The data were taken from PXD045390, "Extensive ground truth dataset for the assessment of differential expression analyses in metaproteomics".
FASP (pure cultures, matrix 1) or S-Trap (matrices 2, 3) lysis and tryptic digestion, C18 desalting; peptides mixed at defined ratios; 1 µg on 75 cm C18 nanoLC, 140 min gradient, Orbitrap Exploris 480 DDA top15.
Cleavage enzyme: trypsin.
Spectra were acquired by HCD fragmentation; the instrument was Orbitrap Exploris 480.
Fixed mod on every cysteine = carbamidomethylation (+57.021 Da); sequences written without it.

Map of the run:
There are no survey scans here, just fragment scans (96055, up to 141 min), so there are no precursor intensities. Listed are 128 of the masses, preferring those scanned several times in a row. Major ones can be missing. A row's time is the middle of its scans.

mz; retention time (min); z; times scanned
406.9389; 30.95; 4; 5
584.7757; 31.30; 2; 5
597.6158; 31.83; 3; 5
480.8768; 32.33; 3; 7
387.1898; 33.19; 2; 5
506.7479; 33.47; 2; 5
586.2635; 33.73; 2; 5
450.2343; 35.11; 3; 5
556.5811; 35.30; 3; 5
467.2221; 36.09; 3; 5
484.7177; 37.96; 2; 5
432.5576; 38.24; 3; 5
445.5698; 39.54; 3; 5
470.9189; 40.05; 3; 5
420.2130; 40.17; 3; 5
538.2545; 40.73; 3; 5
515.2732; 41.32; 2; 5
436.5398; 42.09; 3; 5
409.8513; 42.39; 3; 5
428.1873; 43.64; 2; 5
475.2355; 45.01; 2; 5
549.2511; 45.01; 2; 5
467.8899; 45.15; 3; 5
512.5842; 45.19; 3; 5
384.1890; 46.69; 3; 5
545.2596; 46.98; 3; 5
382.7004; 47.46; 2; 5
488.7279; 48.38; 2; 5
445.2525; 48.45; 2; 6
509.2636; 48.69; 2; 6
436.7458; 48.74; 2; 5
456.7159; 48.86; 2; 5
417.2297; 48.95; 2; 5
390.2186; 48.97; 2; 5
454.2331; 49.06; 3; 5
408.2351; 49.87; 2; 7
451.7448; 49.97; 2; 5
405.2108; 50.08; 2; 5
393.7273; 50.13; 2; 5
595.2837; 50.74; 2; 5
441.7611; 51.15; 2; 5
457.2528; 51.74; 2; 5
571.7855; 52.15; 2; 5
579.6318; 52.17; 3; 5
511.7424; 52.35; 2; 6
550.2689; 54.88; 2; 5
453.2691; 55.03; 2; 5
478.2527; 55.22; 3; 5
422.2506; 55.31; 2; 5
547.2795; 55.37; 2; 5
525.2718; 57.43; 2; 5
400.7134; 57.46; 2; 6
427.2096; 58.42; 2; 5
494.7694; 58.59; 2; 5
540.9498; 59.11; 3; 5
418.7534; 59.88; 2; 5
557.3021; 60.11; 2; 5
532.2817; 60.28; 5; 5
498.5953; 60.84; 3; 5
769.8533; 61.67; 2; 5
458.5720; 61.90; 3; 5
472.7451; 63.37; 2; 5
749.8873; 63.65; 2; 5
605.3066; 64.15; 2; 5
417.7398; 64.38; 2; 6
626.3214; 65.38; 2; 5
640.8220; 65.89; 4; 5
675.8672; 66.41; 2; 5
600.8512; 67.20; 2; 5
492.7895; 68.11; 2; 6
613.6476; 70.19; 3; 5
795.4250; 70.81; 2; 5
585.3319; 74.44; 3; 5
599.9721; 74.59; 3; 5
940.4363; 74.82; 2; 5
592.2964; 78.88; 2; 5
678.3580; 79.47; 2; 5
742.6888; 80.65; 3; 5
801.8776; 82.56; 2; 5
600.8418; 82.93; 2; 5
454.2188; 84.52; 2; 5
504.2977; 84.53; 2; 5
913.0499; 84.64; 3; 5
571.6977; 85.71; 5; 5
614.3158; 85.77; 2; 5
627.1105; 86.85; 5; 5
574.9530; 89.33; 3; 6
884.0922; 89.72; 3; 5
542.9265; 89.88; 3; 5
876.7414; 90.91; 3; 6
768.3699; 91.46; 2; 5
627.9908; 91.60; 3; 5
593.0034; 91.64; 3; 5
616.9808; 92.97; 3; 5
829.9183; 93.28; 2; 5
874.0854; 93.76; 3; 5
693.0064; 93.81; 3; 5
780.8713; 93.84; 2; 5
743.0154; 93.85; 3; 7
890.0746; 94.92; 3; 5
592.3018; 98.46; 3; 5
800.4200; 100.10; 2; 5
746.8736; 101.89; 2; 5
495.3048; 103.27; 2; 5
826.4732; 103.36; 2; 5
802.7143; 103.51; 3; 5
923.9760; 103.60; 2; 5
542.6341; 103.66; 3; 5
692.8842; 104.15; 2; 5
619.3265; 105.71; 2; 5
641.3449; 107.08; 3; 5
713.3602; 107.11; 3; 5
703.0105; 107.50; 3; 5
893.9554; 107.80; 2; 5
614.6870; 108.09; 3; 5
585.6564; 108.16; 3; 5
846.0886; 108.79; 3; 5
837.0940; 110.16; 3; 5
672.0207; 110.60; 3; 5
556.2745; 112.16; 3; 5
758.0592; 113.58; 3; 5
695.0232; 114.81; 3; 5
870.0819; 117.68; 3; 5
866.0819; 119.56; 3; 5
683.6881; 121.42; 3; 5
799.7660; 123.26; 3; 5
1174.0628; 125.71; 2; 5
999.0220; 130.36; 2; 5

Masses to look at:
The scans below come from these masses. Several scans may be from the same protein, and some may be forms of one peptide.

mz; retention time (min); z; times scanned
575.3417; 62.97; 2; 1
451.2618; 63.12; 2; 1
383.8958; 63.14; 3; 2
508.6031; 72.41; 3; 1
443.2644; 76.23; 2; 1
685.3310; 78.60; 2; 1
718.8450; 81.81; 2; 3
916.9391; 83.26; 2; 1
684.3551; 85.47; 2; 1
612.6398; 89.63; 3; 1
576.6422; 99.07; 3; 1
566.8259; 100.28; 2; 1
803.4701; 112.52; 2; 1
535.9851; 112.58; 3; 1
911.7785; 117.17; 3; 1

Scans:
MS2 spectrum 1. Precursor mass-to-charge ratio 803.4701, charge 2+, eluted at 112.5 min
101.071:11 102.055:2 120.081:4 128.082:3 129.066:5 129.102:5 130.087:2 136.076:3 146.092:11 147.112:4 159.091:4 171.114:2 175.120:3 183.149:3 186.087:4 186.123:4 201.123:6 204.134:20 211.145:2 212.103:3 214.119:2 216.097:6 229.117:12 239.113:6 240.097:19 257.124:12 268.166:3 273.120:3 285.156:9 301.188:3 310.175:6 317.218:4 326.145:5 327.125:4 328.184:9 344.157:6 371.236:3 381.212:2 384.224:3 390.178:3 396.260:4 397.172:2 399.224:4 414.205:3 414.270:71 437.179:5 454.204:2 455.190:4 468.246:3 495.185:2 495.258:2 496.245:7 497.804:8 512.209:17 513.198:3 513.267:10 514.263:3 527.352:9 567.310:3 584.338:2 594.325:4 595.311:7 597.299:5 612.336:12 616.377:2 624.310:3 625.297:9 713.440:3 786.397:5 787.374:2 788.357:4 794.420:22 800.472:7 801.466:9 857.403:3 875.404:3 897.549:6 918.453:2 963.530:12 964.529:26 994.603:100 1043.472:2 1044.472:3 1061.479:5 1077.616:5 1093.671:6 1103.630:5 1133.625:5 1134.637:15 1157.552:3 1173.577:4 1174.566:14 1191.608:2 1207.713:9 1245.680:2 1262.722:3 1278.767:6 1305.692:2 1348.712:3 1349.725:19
What each peak is: 175.12 (y1); 616.38 (y6); 897.55 (y9); 994.60 (y10); 497.80 (y10^2+); 1093.67 (y11); 1207.71 (y12); 1278.77 (y13); 229.12 (b2); 328.18 (b3); 399.22 (b4); 513.27 (b5); 612.34 (b6); 310.18 (b3-H2O); 381.21 (b4-H2O); 495.26 (b5-H2O); 496.25 (b5-NH3); 594.33 (b6-H2O); 595.31 (b6-NH3); 102.06 (a1); 201.12 (a2); 584.34 (a6); 285.16 (internal VAN); 384.22 (internal VVAN)
Potential peptides:
1. EVVANVPPLAGISLAR [0.99]
Source protein: beta-N-acetylhexosaminidase (nagZ, Q1MHM8, Rhizobium johnstonii)
Likely co-fragmented peptide: QQSQGIYSWLPLGK (2+, m/z 802.93): 147.11 (y1); 204.13 (y2); 257.12 (b2); 317.22 (y3); 344.16 (b3); 414.27 (y4); 527.35 (y5); 963.53 (y8)

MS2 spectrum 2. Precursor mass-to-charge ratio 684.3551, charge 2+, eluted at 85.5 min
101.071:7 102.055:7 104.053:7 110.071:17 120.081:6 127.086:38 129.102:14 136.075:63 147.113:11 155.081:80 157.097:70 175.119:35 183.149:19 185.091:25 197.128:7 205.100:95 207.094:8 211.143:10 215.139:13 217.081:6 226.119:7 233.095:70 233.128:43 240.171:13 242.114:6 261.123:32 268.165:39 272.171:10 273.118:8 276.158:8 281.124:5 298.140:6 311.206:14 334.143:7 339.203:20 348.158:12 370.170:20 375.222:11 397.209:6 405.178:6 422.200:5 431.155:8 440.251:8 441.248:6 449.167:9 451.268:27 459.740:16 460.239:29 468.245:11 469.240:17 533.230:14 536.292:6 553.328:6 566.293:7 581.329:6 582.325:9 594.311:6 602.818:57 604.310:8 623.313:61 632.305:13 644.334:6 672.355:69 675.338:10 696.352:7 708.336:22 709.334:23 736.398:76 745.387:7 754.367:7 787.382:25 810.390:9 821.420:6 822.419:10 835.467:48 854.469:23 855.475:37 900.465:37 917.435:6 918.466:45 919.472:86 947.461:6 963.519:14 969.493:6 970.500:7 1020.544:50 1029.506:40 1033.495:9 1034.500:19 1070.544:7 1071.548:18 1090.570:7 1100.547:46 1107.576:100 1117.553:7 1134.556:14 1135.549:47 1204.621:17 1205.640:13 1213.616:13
What each peak is: 175.12 (y1); 451.27 (y3); 566.29 (y4); 623.31 (y5); 736.40 (y6); 835.47 (y7); 963.52 (y8); 1020.54 (y9); 1107.58 (y10); 1204.62 (y11); 602.82 (y11^2+); 261.12 (b2); 348.16 (b3); 405.18 (b4); 533.23 (b5); 632.31 (b6); 745.39 (b7); 917.44 (b9); 594.31 (y11-NH3^2+); 233.13 (a2); 604.31 (a6); 242.11 (internal PSG); 273.12 (internal SGQ); 370.17 (internal PSGQ); 469.24 (internal PSGQV); 582.33 (internal PSGQVL); 101.07 (Imm-Q); 136.08 (Imm-Y)
Potential peptides:
1. YPSGQVLGDLYR [0.99]
Source protein: beta-N-acetylhexosaminidase (nagZ, Q1MHM8, Rhizobium johnstonii)
Likely co-fragmented peptide: TMTDPLGDM(+15.99)LTR (2+, m/z 683.82): 233.10 (b2); 334.14 (b3); 449.17 (b4); 708.34 (y6); 821.42 (y7); 918.47 (y8); 1033.50 (y9)

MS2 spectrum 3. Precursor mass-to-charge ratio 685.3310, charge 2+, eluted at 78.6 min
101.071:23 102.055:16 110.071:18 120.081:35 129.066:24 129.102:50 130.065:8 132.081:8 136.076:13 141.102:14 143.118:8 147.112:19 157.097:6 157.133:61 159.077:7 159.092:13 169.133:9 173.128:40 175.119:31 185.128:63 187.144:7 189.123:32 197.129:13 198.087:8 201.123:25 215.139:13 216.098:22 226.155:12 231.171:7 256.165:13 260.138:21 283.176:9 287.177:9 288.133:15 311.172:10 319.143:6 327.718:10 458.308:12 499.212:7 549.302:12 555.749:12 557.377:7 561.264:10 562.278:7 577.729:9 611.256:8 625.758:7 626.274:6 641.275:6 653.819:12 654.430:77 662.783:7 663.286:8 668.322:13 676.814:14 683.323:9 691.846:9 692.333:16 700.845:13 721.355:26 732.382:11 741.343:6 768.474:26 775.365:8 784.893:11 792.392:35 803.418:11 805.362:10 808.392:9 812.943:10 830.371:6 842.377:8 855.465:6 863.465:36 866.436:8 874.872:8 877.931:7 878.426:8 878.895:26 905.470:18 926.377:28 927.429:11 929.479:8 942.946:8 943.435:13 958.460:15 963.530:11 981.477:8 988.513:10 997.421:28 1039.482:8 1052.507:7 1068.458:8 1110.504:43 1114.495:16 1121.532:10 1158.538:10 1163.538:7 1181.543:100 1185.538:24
What each peak is: 189.12 (y2); 1114.50 (y11); 1185.54 (y12); 185.13 (b2); 256.17 (b3); 866.44 (b9); 1110.50 (b11); 1181.54 (b12); 1163.54 (b12-H2O); 157.13 (a2); 676.81 (parent-NH3^2+); 102.06 (Imm-E); 110.07 (Imm-H)
Potential peptides:
1. ALASDLSHADEALG [0.45]
2. AIASDLSHADEALG [0.45]
Source protein: GFO/IDH/MocA family oxidoreductase protein (pRL120350, Q1M4B0, Rhizobium johnstonii)

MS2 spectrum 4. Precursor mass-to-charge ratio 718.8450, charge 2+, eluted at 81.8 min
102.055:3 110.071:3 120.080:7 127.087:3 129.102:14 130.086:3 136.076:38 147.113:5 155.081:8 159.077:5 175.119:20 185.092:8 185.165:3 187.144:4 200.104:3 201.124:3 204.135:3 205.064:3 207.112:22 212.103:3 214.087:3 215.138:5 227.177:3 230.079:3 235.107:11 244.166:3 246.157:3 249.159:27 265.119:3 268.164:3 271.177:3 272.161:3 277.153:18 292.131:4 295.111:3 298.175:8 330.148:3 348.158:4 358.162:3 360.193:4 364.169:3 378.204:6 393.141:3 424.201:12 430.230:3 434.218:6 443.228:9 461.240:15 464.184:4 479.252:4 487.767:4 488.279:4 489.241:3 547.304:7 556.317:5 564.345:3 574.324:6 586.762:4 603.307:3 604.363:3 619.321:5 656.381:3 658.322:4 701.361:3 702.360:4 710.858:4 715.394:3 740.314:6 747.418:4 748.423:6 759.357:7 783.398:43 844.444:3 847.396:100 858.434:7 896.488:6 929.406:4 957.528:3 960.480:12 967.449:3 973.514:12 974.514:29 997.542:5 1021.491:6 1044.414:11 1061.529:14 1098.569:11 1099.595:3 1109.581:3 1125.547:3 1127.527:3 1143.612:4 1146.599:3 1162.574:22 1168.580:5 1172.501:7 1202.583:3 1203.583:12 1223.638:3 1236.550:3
What each peak is: 175.12 (y1); 434.22 (y4); 547.30 (y5); 747.42 (y7); 973.51 (y9); 1202.58 (y12); 235.11 (b2); 292.13 (b3); 207.11 (a2); 102.06 (Imm-E); 136.08 (Imm-Y)
Potential peptides:
1. AYGGDPETVIAMGR [0.99]
Source protein: beta-N-acetylhexosaminidase (nagZ, Q1MHM8, Rhizobium johnstonii)

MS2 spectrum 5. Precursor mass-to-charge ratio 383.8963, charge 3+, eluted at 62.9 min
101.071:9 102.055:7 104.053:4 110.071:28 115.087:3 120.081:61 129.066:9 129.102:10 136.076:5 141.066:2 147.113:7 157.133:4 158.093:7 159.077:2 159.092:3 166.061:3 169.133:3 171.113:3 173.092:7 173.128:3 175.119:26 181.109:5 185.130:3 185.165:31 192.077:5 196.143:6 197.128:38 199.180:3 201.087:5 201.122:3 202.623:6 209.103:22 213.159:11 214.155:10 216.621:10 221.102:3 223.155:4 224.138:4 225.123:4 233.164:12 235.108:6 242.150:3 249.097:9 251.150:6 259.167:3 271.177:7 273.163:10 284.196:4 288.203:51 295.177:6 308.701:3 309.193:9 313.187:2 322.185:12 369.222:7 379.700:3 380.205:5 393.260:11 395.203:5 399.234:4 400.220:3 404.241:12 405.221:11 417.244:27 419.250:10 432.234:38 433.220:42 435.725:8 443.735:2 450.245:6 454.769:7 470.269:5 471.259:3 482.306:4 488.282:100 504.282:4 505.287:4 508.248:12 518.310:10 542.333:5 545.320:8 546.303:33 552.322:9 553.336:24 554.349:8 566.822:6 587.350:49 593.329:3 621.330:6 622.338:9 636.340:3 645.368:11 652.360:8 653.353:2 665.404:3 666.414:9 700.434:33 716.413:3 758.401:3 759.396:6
What each peak is: 175.12 (y1); 288.20 (y2); 417.24 (y3); 488.28 (y4); 587.35 (y5); 700.43 (y6); 419.25 (y7^2+); 454.77 (y8^2+); 242.15 (b2); 313.19 (b3); 450.25 (b4); 158.09 (y1-NH3); 271.18 (y2-NH3); 399.23 (y3-H2O); 400.22 (y3-NH3); 470.27 (y4-H2O); 471.26 (y4-NH3); 224.14 (b2-H2O); 225.12 (b2-NH3); 295.18 (b3-H2O); 432.23 (b4-H2O); 433.22 (b4-NH3); 216.62 (b4-H2O^2+); 545.32 (b5-H2O); 546.30 (b5-NH3); 273.16 (b5-H2O^2+); 645.37 (b6-NH3); 716.41 (b7-NH3); 101.07 (a1); 214.16 (a2); 157.13 (internal IA-CO); 171.11 (internal VA); 173.09 (internal AE-CO); 181.11 (internal AH-CO); 185.13 (internal IA); 185.17 (internal LV-CO); 201.09 (internal AE); 209.10 (internal AH); 213.16 (internal LV); 223.16 (internal HL-CO); 251.15 (internal HL); 284.20 (internal LVA); 322.19 (internal IAH); 102.06 (Imm-E); 110.07 (Imm-H)
Potential peptides:
1. QIAHLVAELR [0.99]
Source protein: beta-N-acetylhexosaminidase (nagZ, Q1MHM8, Rhizobium johnstonii)

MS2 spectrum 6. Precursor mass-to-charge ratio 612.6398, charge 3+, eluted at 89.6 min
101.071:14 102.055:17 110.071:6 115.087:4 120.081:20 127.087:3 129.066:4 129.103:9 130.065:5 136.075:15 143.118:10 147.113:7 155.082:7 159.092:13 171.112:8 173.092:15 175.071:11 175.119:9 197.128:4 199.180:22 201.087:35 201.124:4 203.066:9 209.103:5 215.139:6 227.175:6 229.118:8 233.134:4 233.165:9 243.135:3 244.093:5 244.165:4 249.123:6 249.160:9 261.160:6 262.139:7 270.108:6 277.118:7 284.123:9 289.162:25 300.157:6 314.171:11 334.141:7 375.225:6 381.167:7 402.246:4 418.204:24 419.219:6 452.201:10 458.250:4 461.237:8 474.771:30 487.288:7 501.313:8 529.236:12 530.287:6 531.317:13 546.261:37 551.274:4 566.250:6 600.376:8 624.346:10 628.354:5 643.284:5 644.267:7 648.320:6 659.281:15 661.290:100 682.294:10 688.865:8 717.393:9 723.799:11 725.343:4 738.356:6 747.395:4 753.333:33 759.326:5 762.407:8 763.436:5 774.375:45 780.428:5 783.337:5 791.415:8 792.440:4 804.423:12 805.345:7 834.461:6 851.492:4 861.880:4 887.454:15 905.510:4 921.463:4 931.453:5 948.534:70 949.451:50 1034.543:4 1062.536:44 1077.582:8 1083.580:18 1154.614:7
What each peak is: 175.12 (y1); 289.16 (y3); 418.20 (y4); 546.26 (y5); 661.29 (y6); 774.38 (y7); 887.45 (y8); 1083.58 (y10); 1154.61 (y11); 203.07 (b2); 682.29 (b6); 753.33 (b7); 949.45 (b9); 1062.54 (b10); 529.24 (y5-NH3); 643.28 (y6-H2O); 644.27 (y6-NH3); 284.12 (b3-H2O); 175.07 (a2); 921.46 (a9); 1034.54 (a10); 197.13 (internal PV); 199.18 (internal LI-CO); 201.12 (internal ID-CO); 209.10 (internal HA); 227.18 (internal LI); 229.12 (internal ID); 244.09 (internal DQ); 381.17 (internal GWH); 452.20 (internal GWHA); 101.07 (Imm-Q); 102.06 (Imm-E); 110.07 (Imm-H); 159.09 (Imm-W)
Potential peptides:
1. DSVGWHAPVLIDQEGGR [0.99]
Source protein: beta-N-acetylhexosaminidase (nagZ, Q1MHM8, Rhizobium johnstonii)
Likely co-fragmented peptide: TLDRDHFMDADEAQSWGVIDK (4+, m/z 613.03): 147.11 (y1); 215.14 (b2); 262.14 (y2); 375.23 (y3); 531.32 (y5); 717.39 (y6); 738.36 (b6); 804.42 (y7)

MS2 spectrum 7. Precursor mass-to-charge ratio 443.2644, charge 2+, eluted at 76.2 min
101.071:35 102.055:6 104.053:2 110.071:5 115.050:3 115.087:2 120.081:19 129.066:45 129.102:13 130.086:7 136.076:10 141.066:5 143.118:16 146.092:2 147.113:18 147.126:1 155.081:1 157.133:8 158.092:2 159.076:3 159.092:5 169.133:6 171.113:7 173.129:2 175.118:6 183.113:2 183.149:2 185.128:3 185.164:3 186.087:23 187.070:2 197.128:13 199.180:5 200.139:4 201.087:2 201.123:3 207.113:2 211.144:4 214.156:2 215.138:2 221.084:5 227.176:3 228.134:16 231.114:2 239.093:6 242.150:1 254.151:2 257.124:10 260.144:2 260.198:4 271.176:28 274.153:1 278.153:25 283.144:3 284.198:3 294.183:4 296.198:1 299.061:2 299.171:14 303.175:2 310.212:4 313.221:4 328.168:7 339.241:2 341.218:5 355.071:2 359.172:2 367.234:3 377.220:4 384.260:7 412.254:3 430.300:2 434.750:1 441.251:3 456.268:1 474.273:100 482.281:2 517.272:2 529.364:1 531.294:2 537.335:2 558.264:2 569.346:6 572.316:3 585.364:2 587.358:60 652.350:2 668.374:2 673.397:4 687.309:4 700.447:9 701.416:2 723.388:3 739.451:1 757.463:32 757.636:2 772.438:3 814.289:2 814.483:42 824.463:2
What each peak is: 147.11 (y1); 278.15 (y2); 377.22 (y3); 474.27 (y4); 587.36 (y5); 294.18 (y5^2+); 700.45 (y6); 757.46 (y7); 814.48 (y8); 129.07 (b2); 186.09 (b3); 299.17 (b4); 412.25 (b5); 129.10 (y1-H2O); 130.09 (y1-NH3); 260.14 (y2-H2O); 101.07 (a2); 158.09 (a3); 271.18 (a4); 384.26 (a5); 434.75 (parent-NH3^2+); 115.05 (internal GG); 143.12 (internal GL-CO); 169.13 (internal PV-CO); 171.11 (internal GL); 183.15 (internal LP-CO); 197.13 (internal PV); 199.18 (internal LL-CO); 211.14 (internal LP); 227.18 (internal LL); 228.13 (internal GGL); 231.11 (internal VM); 284.20 (internal GLL); 310.21 (internal LPV); 328.17 (internal PVM); 341.22 (internal GGLL); 441.25 (internal LPVM); 104.05 (Imm-M)
Potential peptides:
1. AGGLLPVMK [0.99]
Source protein: beta-N-acetylhexosaminidase (nagZ, Q1MHM8, Rhizobium johnstonii)

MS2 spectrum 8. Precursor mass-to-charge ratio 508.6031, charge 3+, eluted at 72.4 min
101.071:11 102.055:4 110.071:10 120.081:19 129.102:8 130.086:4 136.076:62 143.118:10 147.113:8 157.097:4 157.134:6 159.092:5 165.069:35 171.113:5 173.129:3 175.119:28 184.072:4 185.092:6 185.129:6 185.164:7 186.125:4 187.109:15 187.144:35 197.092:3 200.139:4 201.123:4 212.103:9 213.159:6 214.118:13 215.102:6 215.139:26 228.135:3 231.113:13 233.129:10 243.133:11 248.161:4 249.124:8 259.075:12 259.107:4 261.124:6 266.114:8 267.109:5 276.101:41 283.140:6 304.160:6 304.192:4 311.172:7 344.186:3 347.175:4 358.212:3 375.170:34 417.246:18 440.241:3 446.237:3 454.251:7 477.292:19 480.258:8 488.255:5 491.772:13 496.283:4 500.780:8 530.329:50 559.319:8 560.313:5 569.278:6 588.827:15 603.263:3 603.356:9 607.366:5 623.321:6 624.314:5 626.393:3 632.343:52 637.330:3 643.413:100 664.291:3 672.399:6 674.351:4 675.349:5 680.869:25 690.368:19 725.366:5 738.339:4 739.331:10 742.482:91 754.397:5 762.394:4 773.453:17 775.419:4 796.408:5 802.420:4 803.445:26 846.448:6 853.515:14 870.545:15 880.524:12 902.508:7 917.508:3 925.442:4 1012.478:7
Against scan 2, this peptide measures about 156.09 Da heavier. Recurring here: that scan's b2 and y1. Moved by the same mass, divided by the ion's charge: scan 2's y3 to 607.37 (y4 here), y11^2+ to 680.87 (y12^2+ here).
What each peak is: 175.12 (y1); 607.37 (y4); 304.19 (y4^2+); 496.28 (y8^2+); 560.31 (y9^2+); 588.83 (y10^2+); 632.34 (y11^2+); 680.87 (y12^2+); 454.25 (y12^3+); 261.12 (b2); 802.42 (b8); 675.35 (b12^2+); 762.39 (y6-NH3); 233.13 (a2); 101.07 (Imm-Q); 136.08 (Imm-Y)
Potential peptides:
1. YPSGQVLGDLYRR [0.99]
Source protein: beta-N-acetylhexosaminidase (nagZ, Q1MHM8, Rhizobium johnstonii)
Likely co-fragmented peptide: M(+15.99)QVILLER (2+, m/z 509.29): 276.10 (b2); 304.16 (y2); 375.17 (b3); 417.25 (y3); 488.26 (b4); 530.33 (y4); 643.41 (y5); 742.48 (y6); 870.55 (y7)

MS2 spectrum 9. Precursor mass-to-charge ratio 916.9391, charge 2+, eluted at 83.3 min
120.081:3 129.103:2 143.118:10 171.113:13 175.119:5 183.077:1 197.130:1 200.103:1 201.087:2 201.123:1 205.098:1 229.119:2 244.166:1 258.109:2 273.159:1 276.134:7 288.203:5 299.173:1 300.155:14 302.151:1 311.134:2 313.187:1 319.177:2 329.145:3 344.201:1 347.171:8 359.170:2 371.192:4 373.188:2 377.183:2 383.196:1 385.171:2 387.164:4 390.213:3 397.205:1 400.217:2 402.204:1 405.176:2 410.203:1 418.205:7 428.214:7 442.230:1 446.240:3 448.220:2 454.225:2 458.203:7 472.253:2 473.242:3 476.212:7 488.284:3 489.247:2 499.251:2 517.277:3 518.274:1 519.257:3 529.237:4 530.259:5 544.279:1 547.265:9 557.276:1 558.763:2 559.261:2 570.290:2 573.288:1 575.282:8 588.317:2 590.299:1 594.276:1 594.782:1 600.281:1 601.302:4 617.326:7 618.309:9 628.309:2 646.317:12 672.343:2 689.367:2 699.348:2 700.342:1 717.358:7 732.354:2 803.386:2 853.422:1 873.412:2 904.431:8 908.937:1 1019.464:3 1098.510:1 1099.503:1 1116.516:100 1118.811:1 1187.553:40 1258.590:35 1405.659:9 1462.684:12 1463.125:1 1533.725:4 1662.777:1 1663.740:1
What each peak is: 175.12 (y1); 288.20 (y2); 488.28 (y4); 617.33 (y5); 732.35 (y6); 803.39 (y7); 904.43 (y8); 1019.46 (y9); 1116.52 (y10); 558.76 (y10^2+); 1187.55 (y11); 594.28 (y11^2+); 1258.59 (y12); 1405.66 (y13); 1462.68 (y14); 1533.73 (y15); 1662.78 (y16); 171.11 (b2); 300.16 (b3); 371.19 (b4); 428.21 (b5); 575.28 (b6); 646.32 (b7); 717.36 (b8); 400.22 (y3-NH3); 1098.51 (y10-H2O); 1099.50 (y10-NH3); 410.20 (b5-H2O); 557.28 (b6-H2O); 628.31 (b7-H2O); 699.35 (b8-H2O); 143.12 (a2); 183.08 (internal EA-H2O); 201.09 (internal EA); 201.12 (internal VE-CO); 205.10 (internal GF); 229.12 (internal VE); 258.11 (internal EAG); 276.13 (internal AGF); 347.17 (internal AGFA); 385.17 (internal APDT); 405.18 (internal EAGF); 120.08 (Imm-F); 559.26 (y10^2+ iso1); 594.78 (y11^2+ iso1)
Potential peptides:
1. AVEAGFAAPDTADEAELR [0.99]
Source protein: beta-N-acetylhexosaminidase (nagZ, Q1MHM8, Rhizobium johnstonii)

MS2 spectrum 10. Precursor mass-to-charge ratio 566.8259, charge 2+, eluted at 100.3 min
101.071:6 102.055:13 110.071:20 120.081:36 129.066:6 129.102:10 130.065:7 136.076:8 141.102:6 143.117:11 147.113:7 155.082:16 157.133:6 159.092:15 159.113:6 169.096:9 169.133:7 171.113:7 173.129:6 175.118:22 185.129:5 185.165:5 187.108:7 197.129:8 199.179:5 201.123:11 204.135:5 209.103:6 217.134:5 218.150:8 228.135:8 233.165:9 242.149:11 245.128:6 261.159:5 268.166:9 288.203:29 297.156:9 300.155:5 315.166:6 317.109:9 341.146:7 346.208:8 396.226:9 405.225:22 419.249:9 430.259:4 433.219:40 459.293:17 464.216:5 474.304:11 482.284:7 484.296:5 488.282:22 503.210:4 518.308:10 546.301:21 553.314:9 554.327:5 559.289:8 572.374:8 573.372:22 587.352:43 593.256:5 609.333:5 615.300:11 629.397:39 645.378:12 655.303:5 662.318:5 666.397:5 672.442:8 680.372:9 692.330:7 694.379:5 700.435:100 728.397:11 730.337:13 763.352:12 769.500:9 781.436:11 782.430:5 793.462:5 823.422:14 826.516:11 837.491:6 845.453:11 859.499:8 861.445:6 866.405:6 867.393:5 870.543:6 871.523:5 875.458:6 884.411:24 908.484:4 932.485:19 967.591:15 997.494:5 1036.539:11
Compared with scan 5, the neutral mass is about 17.03 Da lighter. Shared peaks include that scan's y1, y2, y4, y5, y6 and y7^2+. Shifted by that mass: that scan's b4 to 433.22.
What each peak is: 175.12 (y1); 288.20 (y2); 488.28 (y4); 587.35 (y5); 700.44 (y6); 837.49 (y7); 419.25 (y7^2+); 433.22 (b4); 546.30 (b5); 645.38 (b6); 845.45 (b8); 197.13 (a2); 268.17 (a3); 405.23 (a4); 518.31 (a5); 300.16 (internal VAE); 101.07 (Imm-Q); 102.06 (Imm-E); 110.07 (Imm-H)
Potential peptides:
1. (-17.03)-QIAHLVAELR [0.99]
Source protein: beta-N-acetylhexosaminidase (nagZ, Q1MHM8, Rhizobium johnstonii)
Likely co-fragmented peptide: ISREEIFGPVVSVIR (3+, m/z 567.66): 201.12 (b2); 474.30 (y4); 573.37 (y5); 672.44 (y6); 728.40 (b6); 826.52 (y8); 875.46 (b7); 932.49 (b8)

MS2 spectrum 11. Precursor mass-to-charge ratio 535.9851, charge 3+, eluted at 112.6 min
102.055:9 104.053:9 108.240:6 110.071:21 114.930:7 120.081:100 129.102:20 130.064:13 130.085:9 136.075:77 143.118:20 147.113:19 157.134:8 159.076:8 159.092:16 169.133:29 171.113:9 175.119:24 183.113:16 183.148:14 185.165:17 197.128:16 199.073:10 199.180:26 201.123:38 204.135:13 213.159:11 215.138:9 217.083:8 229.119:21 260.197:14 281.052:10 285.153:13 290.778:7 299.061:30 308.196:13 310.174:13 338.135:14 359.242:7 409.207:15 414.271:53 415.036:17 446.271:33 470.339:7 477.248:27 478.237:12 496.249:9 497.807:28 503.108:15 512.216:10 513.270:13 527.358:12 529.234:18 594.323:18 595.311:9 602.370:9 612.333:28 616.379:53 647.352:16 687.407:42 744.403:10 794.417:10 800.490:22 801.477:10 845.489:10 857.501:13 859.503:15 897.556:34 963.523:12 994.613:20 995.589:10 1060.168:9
The same neutral mass as scan 1, at another charge and at about the same time. Shared peaks include scan 1's b2, b5, b6, y1, y6, y9, y10 and y10^2+.
What each peak is: 175.12 (y1); 359.24 (y3); 446.27 (y4); 616.38 (y6); 687.41 (y7); 800.49 (y8); 897.56 (y9); 994.61 (y10); 497.81 (y10^2+); 229.12 (b2); 513.27 (b5); 612.33 (b6); 310.17 (b3-H2O); 496.25 (b5-NH3); 594.32 (b6-H2O); 595.31 (b6-NH3); 102.06 (a1); 201.12 (a2); 308.20 (internal PPL)
Potential peptides:
1. EVVANVPPLAGISLAR [0.99]
Source protein: beta-N-acetylhexosaminidase (nagZ, Q1MHM8, Rhizobium johnstonii)

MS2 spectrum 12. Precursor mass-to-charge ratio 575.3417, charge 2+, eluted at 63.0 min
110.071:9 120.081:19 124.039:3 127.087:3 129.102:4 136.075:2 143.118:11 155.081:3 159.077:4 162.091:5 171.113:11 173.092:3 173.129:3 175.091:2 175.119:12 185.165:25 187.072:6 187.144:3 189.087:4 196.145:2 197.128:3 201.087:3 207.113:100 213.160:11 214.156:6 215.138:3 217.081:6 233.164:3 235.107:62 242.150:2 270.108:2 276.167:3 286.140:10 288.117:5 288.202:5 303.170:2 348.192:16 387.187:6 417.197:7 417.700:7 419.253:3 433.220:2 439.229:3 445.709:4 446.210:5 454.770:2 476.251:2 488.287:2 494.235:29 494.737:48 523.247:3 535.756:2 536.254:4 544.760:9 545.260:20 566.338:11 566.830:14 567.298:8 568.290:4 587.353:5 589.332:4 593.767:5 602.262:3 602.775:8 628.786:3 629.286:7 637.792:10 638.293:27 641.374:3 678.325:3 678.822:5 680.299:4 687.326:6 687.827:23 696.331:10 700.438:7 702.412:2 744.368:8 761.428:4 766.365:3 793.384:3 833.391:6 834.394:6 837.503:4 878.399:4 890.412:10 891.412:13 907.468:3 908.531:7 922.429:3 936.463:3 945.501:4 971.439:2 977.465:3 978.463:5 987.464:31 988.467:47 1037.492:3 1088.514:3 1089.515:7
The same neutral mass as scan 5, in a different charge state and at about the same time. Recurring here: scan 5's b2, y1, y2, y4, y5, y6, y7^2+ and y8^2+.
What each peak is: 175.12 (y1); 288.20 (y2); 488.29 (y4); 587.35 (y5); 700.44 (y6); 837.50 (y7); 419.25 (y7^2+); 908.53 (y8); 454.77 (y8^2+); 242.15 (b2); 433.22 (b4-NH3); 214.16 (a2); 566.34 (parent-H2O^2+); 566.83 (parent-NH3^2+); 110.07 (Imm-H)
Potential peptides:
1. QIAHLVAELR [0.90]
Source protein: beta-N-acetylhexosaminidase (nagZ, Q1MHM8, Rhizobium johnstonii)
Likely co-fragmented peptide: SFIVADTPGHEQYTR (3+, m/z 574.28): 235.11 (b2); 276.17 (y2); 348.19 (b3); 439.23 (y3); 696.33 (y5); 833.39 (y6); 890.41 (y7); 987.46 (y8); 1088.51 (y9)

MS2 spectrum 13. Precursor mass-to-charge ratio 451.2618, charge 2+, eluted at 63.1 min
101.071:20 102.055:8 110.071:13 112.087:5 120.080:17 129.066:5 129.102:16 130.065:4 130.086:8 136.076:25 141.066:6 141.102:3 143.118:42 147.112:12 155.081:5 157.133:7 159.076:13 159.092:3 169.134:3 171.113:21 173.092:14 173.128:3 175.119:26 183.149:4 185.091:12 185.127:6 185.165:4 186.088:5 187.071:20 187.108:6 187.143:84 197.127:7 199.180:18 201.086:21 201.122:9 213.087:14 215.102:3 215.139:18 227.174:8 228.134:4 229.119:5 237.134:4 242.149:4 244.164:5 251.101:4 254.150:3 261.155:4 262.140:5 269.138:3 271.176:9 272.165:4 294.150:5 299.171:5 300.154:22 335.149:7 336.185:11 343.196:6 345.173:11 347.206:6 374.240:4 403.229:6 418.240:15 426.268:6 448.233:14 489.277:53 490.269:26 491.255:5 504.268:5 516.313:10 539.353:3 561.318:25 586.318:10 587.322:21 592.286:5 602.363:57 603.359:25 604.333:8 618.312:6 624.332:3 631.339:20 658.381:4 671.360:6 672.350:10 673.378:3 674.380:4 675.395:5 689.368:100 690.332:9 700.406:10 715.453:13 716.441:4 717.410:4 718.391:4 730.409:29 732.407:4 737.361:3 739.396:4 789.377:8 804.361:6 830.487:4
Compared with scan 7, the neutral mass is about 15.99 Da heavier. Recurring here: scan 7's b2, b3, b4 and y1. Shifted by that mass: that scan's y2 to 294.15, y4 to 490.27, y5 to 603.36, y6 to 716.44, y8 to 830.49.
What each peak is: 147.11 (y1); 294.15 (y2); 490.27 (y4); 603.36 (y5); 716.44 (y6); 830.49 (y8); 129.07 (b2); 186.09 (b3); 299.17 (b4); 129.10 (y1-H2O); 130.09 (y1-NH3); 426.27 (y4-CH4SO); 539.35 (y5-CH4SO); 586.32 (y5-NH3); 101.07 (a2); 271.18 (a4)
Potential peptides:
1. AGGLLPVM(+15.99)K [0.90]
Source protein: beta-N-acetylhexosaminidase (nagZ, Q1MHM8, Rhizobium johnstonii)

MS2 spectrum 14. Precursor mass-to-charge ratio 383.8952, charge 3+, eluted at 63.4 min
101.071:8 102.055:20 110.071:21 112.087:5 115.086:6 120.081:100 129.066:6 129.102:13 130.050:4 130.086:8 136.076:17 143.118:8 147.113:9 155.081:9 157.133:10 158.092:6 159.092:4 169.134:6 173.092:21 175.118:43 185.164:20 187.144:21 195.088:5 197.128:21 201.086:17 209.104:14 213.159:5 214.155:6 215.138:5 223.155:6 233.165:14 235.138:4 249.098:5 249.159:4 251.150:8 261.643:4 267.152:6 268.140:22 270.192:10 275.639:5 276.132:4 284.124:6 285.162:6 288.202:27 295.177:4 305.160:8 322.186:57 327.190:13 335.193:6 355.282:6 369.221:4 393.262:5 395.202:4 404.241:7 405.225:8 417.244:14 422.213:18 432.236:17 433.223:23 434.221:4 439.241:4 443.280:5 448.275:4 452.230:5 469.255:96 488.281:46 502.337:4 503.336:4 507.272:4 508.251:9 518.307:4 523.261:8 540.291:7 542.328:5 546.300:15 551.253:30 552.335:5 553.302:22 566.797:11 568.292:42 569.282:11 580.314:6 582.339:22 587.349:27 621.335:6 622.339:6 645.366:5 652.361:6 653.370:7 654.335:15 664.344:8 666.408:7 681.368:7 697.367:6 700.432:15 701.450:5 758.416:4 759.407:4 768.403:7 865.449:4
The same precursor as scan 5 and at about the same time. Recurring here: scan 5's y1, y2, y3, y4, y5 and y6.
What each peak is: 175.12 (y1); 288.20 (y2); 417.24 (y3); 488.28 (y4); 587.35 (y5); 700.43 (y6); 158.09 (y1-NH3); 270.19 (y2-H2O); 295.18 (b3-H2O); 432.24 (b4-H2O); 546.30 (b5-NH3); 645.37 (b6-NH3); 101.07 (a1); 214.16 (a2); 102.06 (Imm-E); 110.07 (Imm-H); 112.09 (Imm-R-NH3)
Potential peptides:
1. QIAHLVAELR [0.99]
Source protein: beta-N-acetylhexosaminidase (nagZ, Q1MHM8, Rhizobium johnstonii)
Likely co-fragmented peptide: QRPGELFFR (3+, m/z 383.88): 322.19 (y2); 439.24 (b4); 469.26 (y3); 582.34 (y4); 681.37 (b6); 768.40 (y6); 865.45 (y7)

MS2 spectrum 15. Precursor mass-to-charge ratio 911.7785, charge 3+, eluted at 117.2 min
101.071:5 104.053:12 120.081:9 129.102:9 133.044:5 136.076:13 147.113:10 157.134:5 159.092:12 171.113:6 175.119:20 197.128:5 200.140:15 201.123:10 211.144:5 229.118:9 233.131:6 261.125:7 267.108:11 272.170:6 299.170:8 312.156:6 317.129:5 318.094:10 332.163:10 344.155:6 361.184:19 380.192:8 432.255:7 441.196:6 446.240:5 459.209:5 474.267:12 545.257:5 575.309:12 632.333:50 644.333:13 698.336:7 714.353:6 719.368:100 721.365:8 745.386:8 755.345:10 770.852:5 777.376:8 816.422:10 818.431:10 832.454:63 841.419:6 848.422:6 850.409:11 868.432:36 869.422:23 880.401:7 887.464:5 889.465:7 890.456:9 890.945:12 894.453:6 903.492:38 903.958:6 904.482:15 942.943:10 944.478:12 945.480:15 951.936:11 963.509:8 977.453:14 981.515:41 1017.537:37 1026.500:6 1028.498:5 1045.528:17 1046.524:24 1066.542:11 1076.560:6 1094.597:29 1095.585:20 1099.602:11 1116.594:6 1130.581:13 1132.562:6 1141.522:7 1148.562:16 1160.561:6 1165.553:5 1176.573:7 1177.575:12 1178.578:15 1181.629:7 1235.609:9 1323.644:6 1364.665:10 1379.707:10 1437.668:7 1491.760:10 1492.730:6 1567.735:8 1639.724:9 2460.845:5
What each peak is: 175.12 (y1); 361.18 (y3); 474.27 (y4); 575.31 (y5); 632.33 (y6); 719.37 (y7); 832.45 (y8); 903.49 (y9); 1017.54 (y10); 1148.56 (y11); 1235.61 (y12); 1437.67 (y14); 1639.72 (y16); 1177.58 (y23^2+); 267.11 (b2); 380.19 (b3); 698.34 (b6); 755.35 (b7); 868.43 (b8); 981.52 (b9); 1094.60 (b10); 1181.63 (b11); 344.16 (y3-NH3); 850.41 (b8-H2O); 963.51 (b9-H2O); 1567.74 (b15-H2O); 1178.58 (b23-NH3^2+); 171.11 (internal IG); 201.12 (internal LS); 299.17 (internal NAL); 317.13 (internal MNA); 318.09 (internal SDD); 104.05 (Imm-M); 120.08 (Imm-F)
Potential peptides:
1. EHIGFNGLLLSDDSSMNALSGTIGER [0.99]
Source protein: beta-N-acetylhexosaminidase (nagZ, Q1MHM8, Rhizobium johnstonii)

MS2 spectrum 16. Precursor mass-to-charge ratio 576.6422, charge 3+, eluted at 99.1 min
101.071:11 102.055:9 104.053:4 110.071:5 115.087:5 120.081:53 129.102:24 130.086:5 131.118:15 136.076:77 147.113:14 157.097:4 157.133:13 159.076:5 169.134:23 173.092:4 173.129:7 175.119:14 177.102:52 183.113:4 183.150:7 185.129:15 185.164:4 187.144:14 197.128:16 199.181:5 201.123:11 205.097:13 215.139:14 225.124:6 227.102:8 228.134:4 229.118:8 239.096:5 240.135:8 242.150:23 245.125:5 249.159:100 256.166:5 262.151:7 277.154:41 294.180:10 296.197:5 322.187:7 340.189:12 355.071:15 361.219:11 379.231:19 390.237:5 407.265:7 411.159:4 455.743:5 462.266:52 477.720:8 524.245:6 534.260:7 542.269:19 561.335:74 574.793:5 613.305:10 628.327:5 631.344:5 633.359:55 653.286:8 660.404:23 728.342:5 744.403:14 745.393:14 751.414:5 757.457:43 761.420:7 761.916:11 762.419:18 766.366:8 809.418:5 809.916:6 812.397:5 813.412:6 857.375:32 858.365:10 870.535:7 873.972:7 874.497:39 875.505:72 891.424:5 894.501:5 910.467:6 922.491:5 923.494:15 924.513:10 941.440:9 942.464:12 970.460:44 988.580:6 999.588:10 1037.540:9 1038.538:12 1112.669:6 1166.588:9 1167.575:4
What each peak is: 175.12 (y1); 262.15 (y2); 361.22 (y3); 462.27 (y4); 561.34 (y5); 660.40 (y6); 757.46 (y7); 379.23 (y7^2+); 870.54 (y8); 999.59 (y9); 1112.67 (y10); 761.92 (y14^2+); 205.10 (b2); 728.34 (b7); 857.38 (b8); 970.46 (b9); 534.26 (b10^2+); 1166.59 (b11); 245.13 (y2-NH3); 322.19 (y6-NH3^2+); 574.79 (b11-H2O^2+); 177.10 (a2); 942.46 (a9); 296.20 (internal PVV); 340.19 (internal ELP); 411.16 (internal ADSH); 102.06 (Imm-E); 110.07 (Imm-H); 120.08 (Imm-F); 762.42 (y14^2+ iso1)
Potential peptides:
1. GFADSHLELPVVTVSR as its M+1 isotope [0.99]
Source protein: beta-N-acetylhexosaminidase (nagZ, Q1MHM8, Rhizobium johnstonii)

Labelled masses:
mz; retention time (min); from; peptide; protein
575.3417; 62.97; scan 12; QIAHLVAELR; nagZ
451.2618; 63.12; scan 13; AGGLLPVM(+15.99)K; nagZ
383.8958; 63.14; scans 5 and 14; QIAHLVAELR; nagZ
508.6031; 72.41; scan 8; YPSGQVLGDLYRR; nagZ
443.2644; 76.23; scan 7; AGGLLPVMK; nagZ
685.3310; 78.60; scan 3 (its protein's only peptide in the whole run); ALASDLSHADEALG (I or L uncertain); GFO/IDH/MocA family oxidoreductase protein (Q1M4B0) (rests on one peptide)
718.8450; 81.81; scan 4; AYGGDPETVIAMGR; nagZ
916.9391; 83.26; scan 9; AVEAGFAAPDTADEAELR; nagZ
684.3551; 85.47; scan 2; YPSGQVLGDLYR; nagZ
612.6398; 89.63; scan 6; DSVGWHAPVLIDQEGGR; nagZ
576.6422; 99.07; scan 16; GFADSHLELPVVTVSR as its M+1 isotope; nagZ
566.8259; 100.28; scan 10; (-17.03)-QIAHLVAELR; nagZ
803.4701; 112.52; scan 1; EVVANVPPLAGISLAR; nagZ
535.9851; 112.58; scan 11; EVVANVPPLAGISLAR; nagZ
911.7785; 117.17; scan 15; EHIGFNGLLLSDDSSMNALSGTIGER; nagZ

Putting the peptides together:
- Scans 1, 2, 4, 5, 6, 7, 8, 9, 10, 11, 12, 13, 14, 15 and 16: 10 peptides of beta-N-acetylhexosaminidase (nagZ, Q1MHM8, Rhizobium johnstonii). These scans cover residues 44-70, 82-94, 142-155, 163-171, 179-194, 243-268, 292-307 and 310-327 of its 337 residues.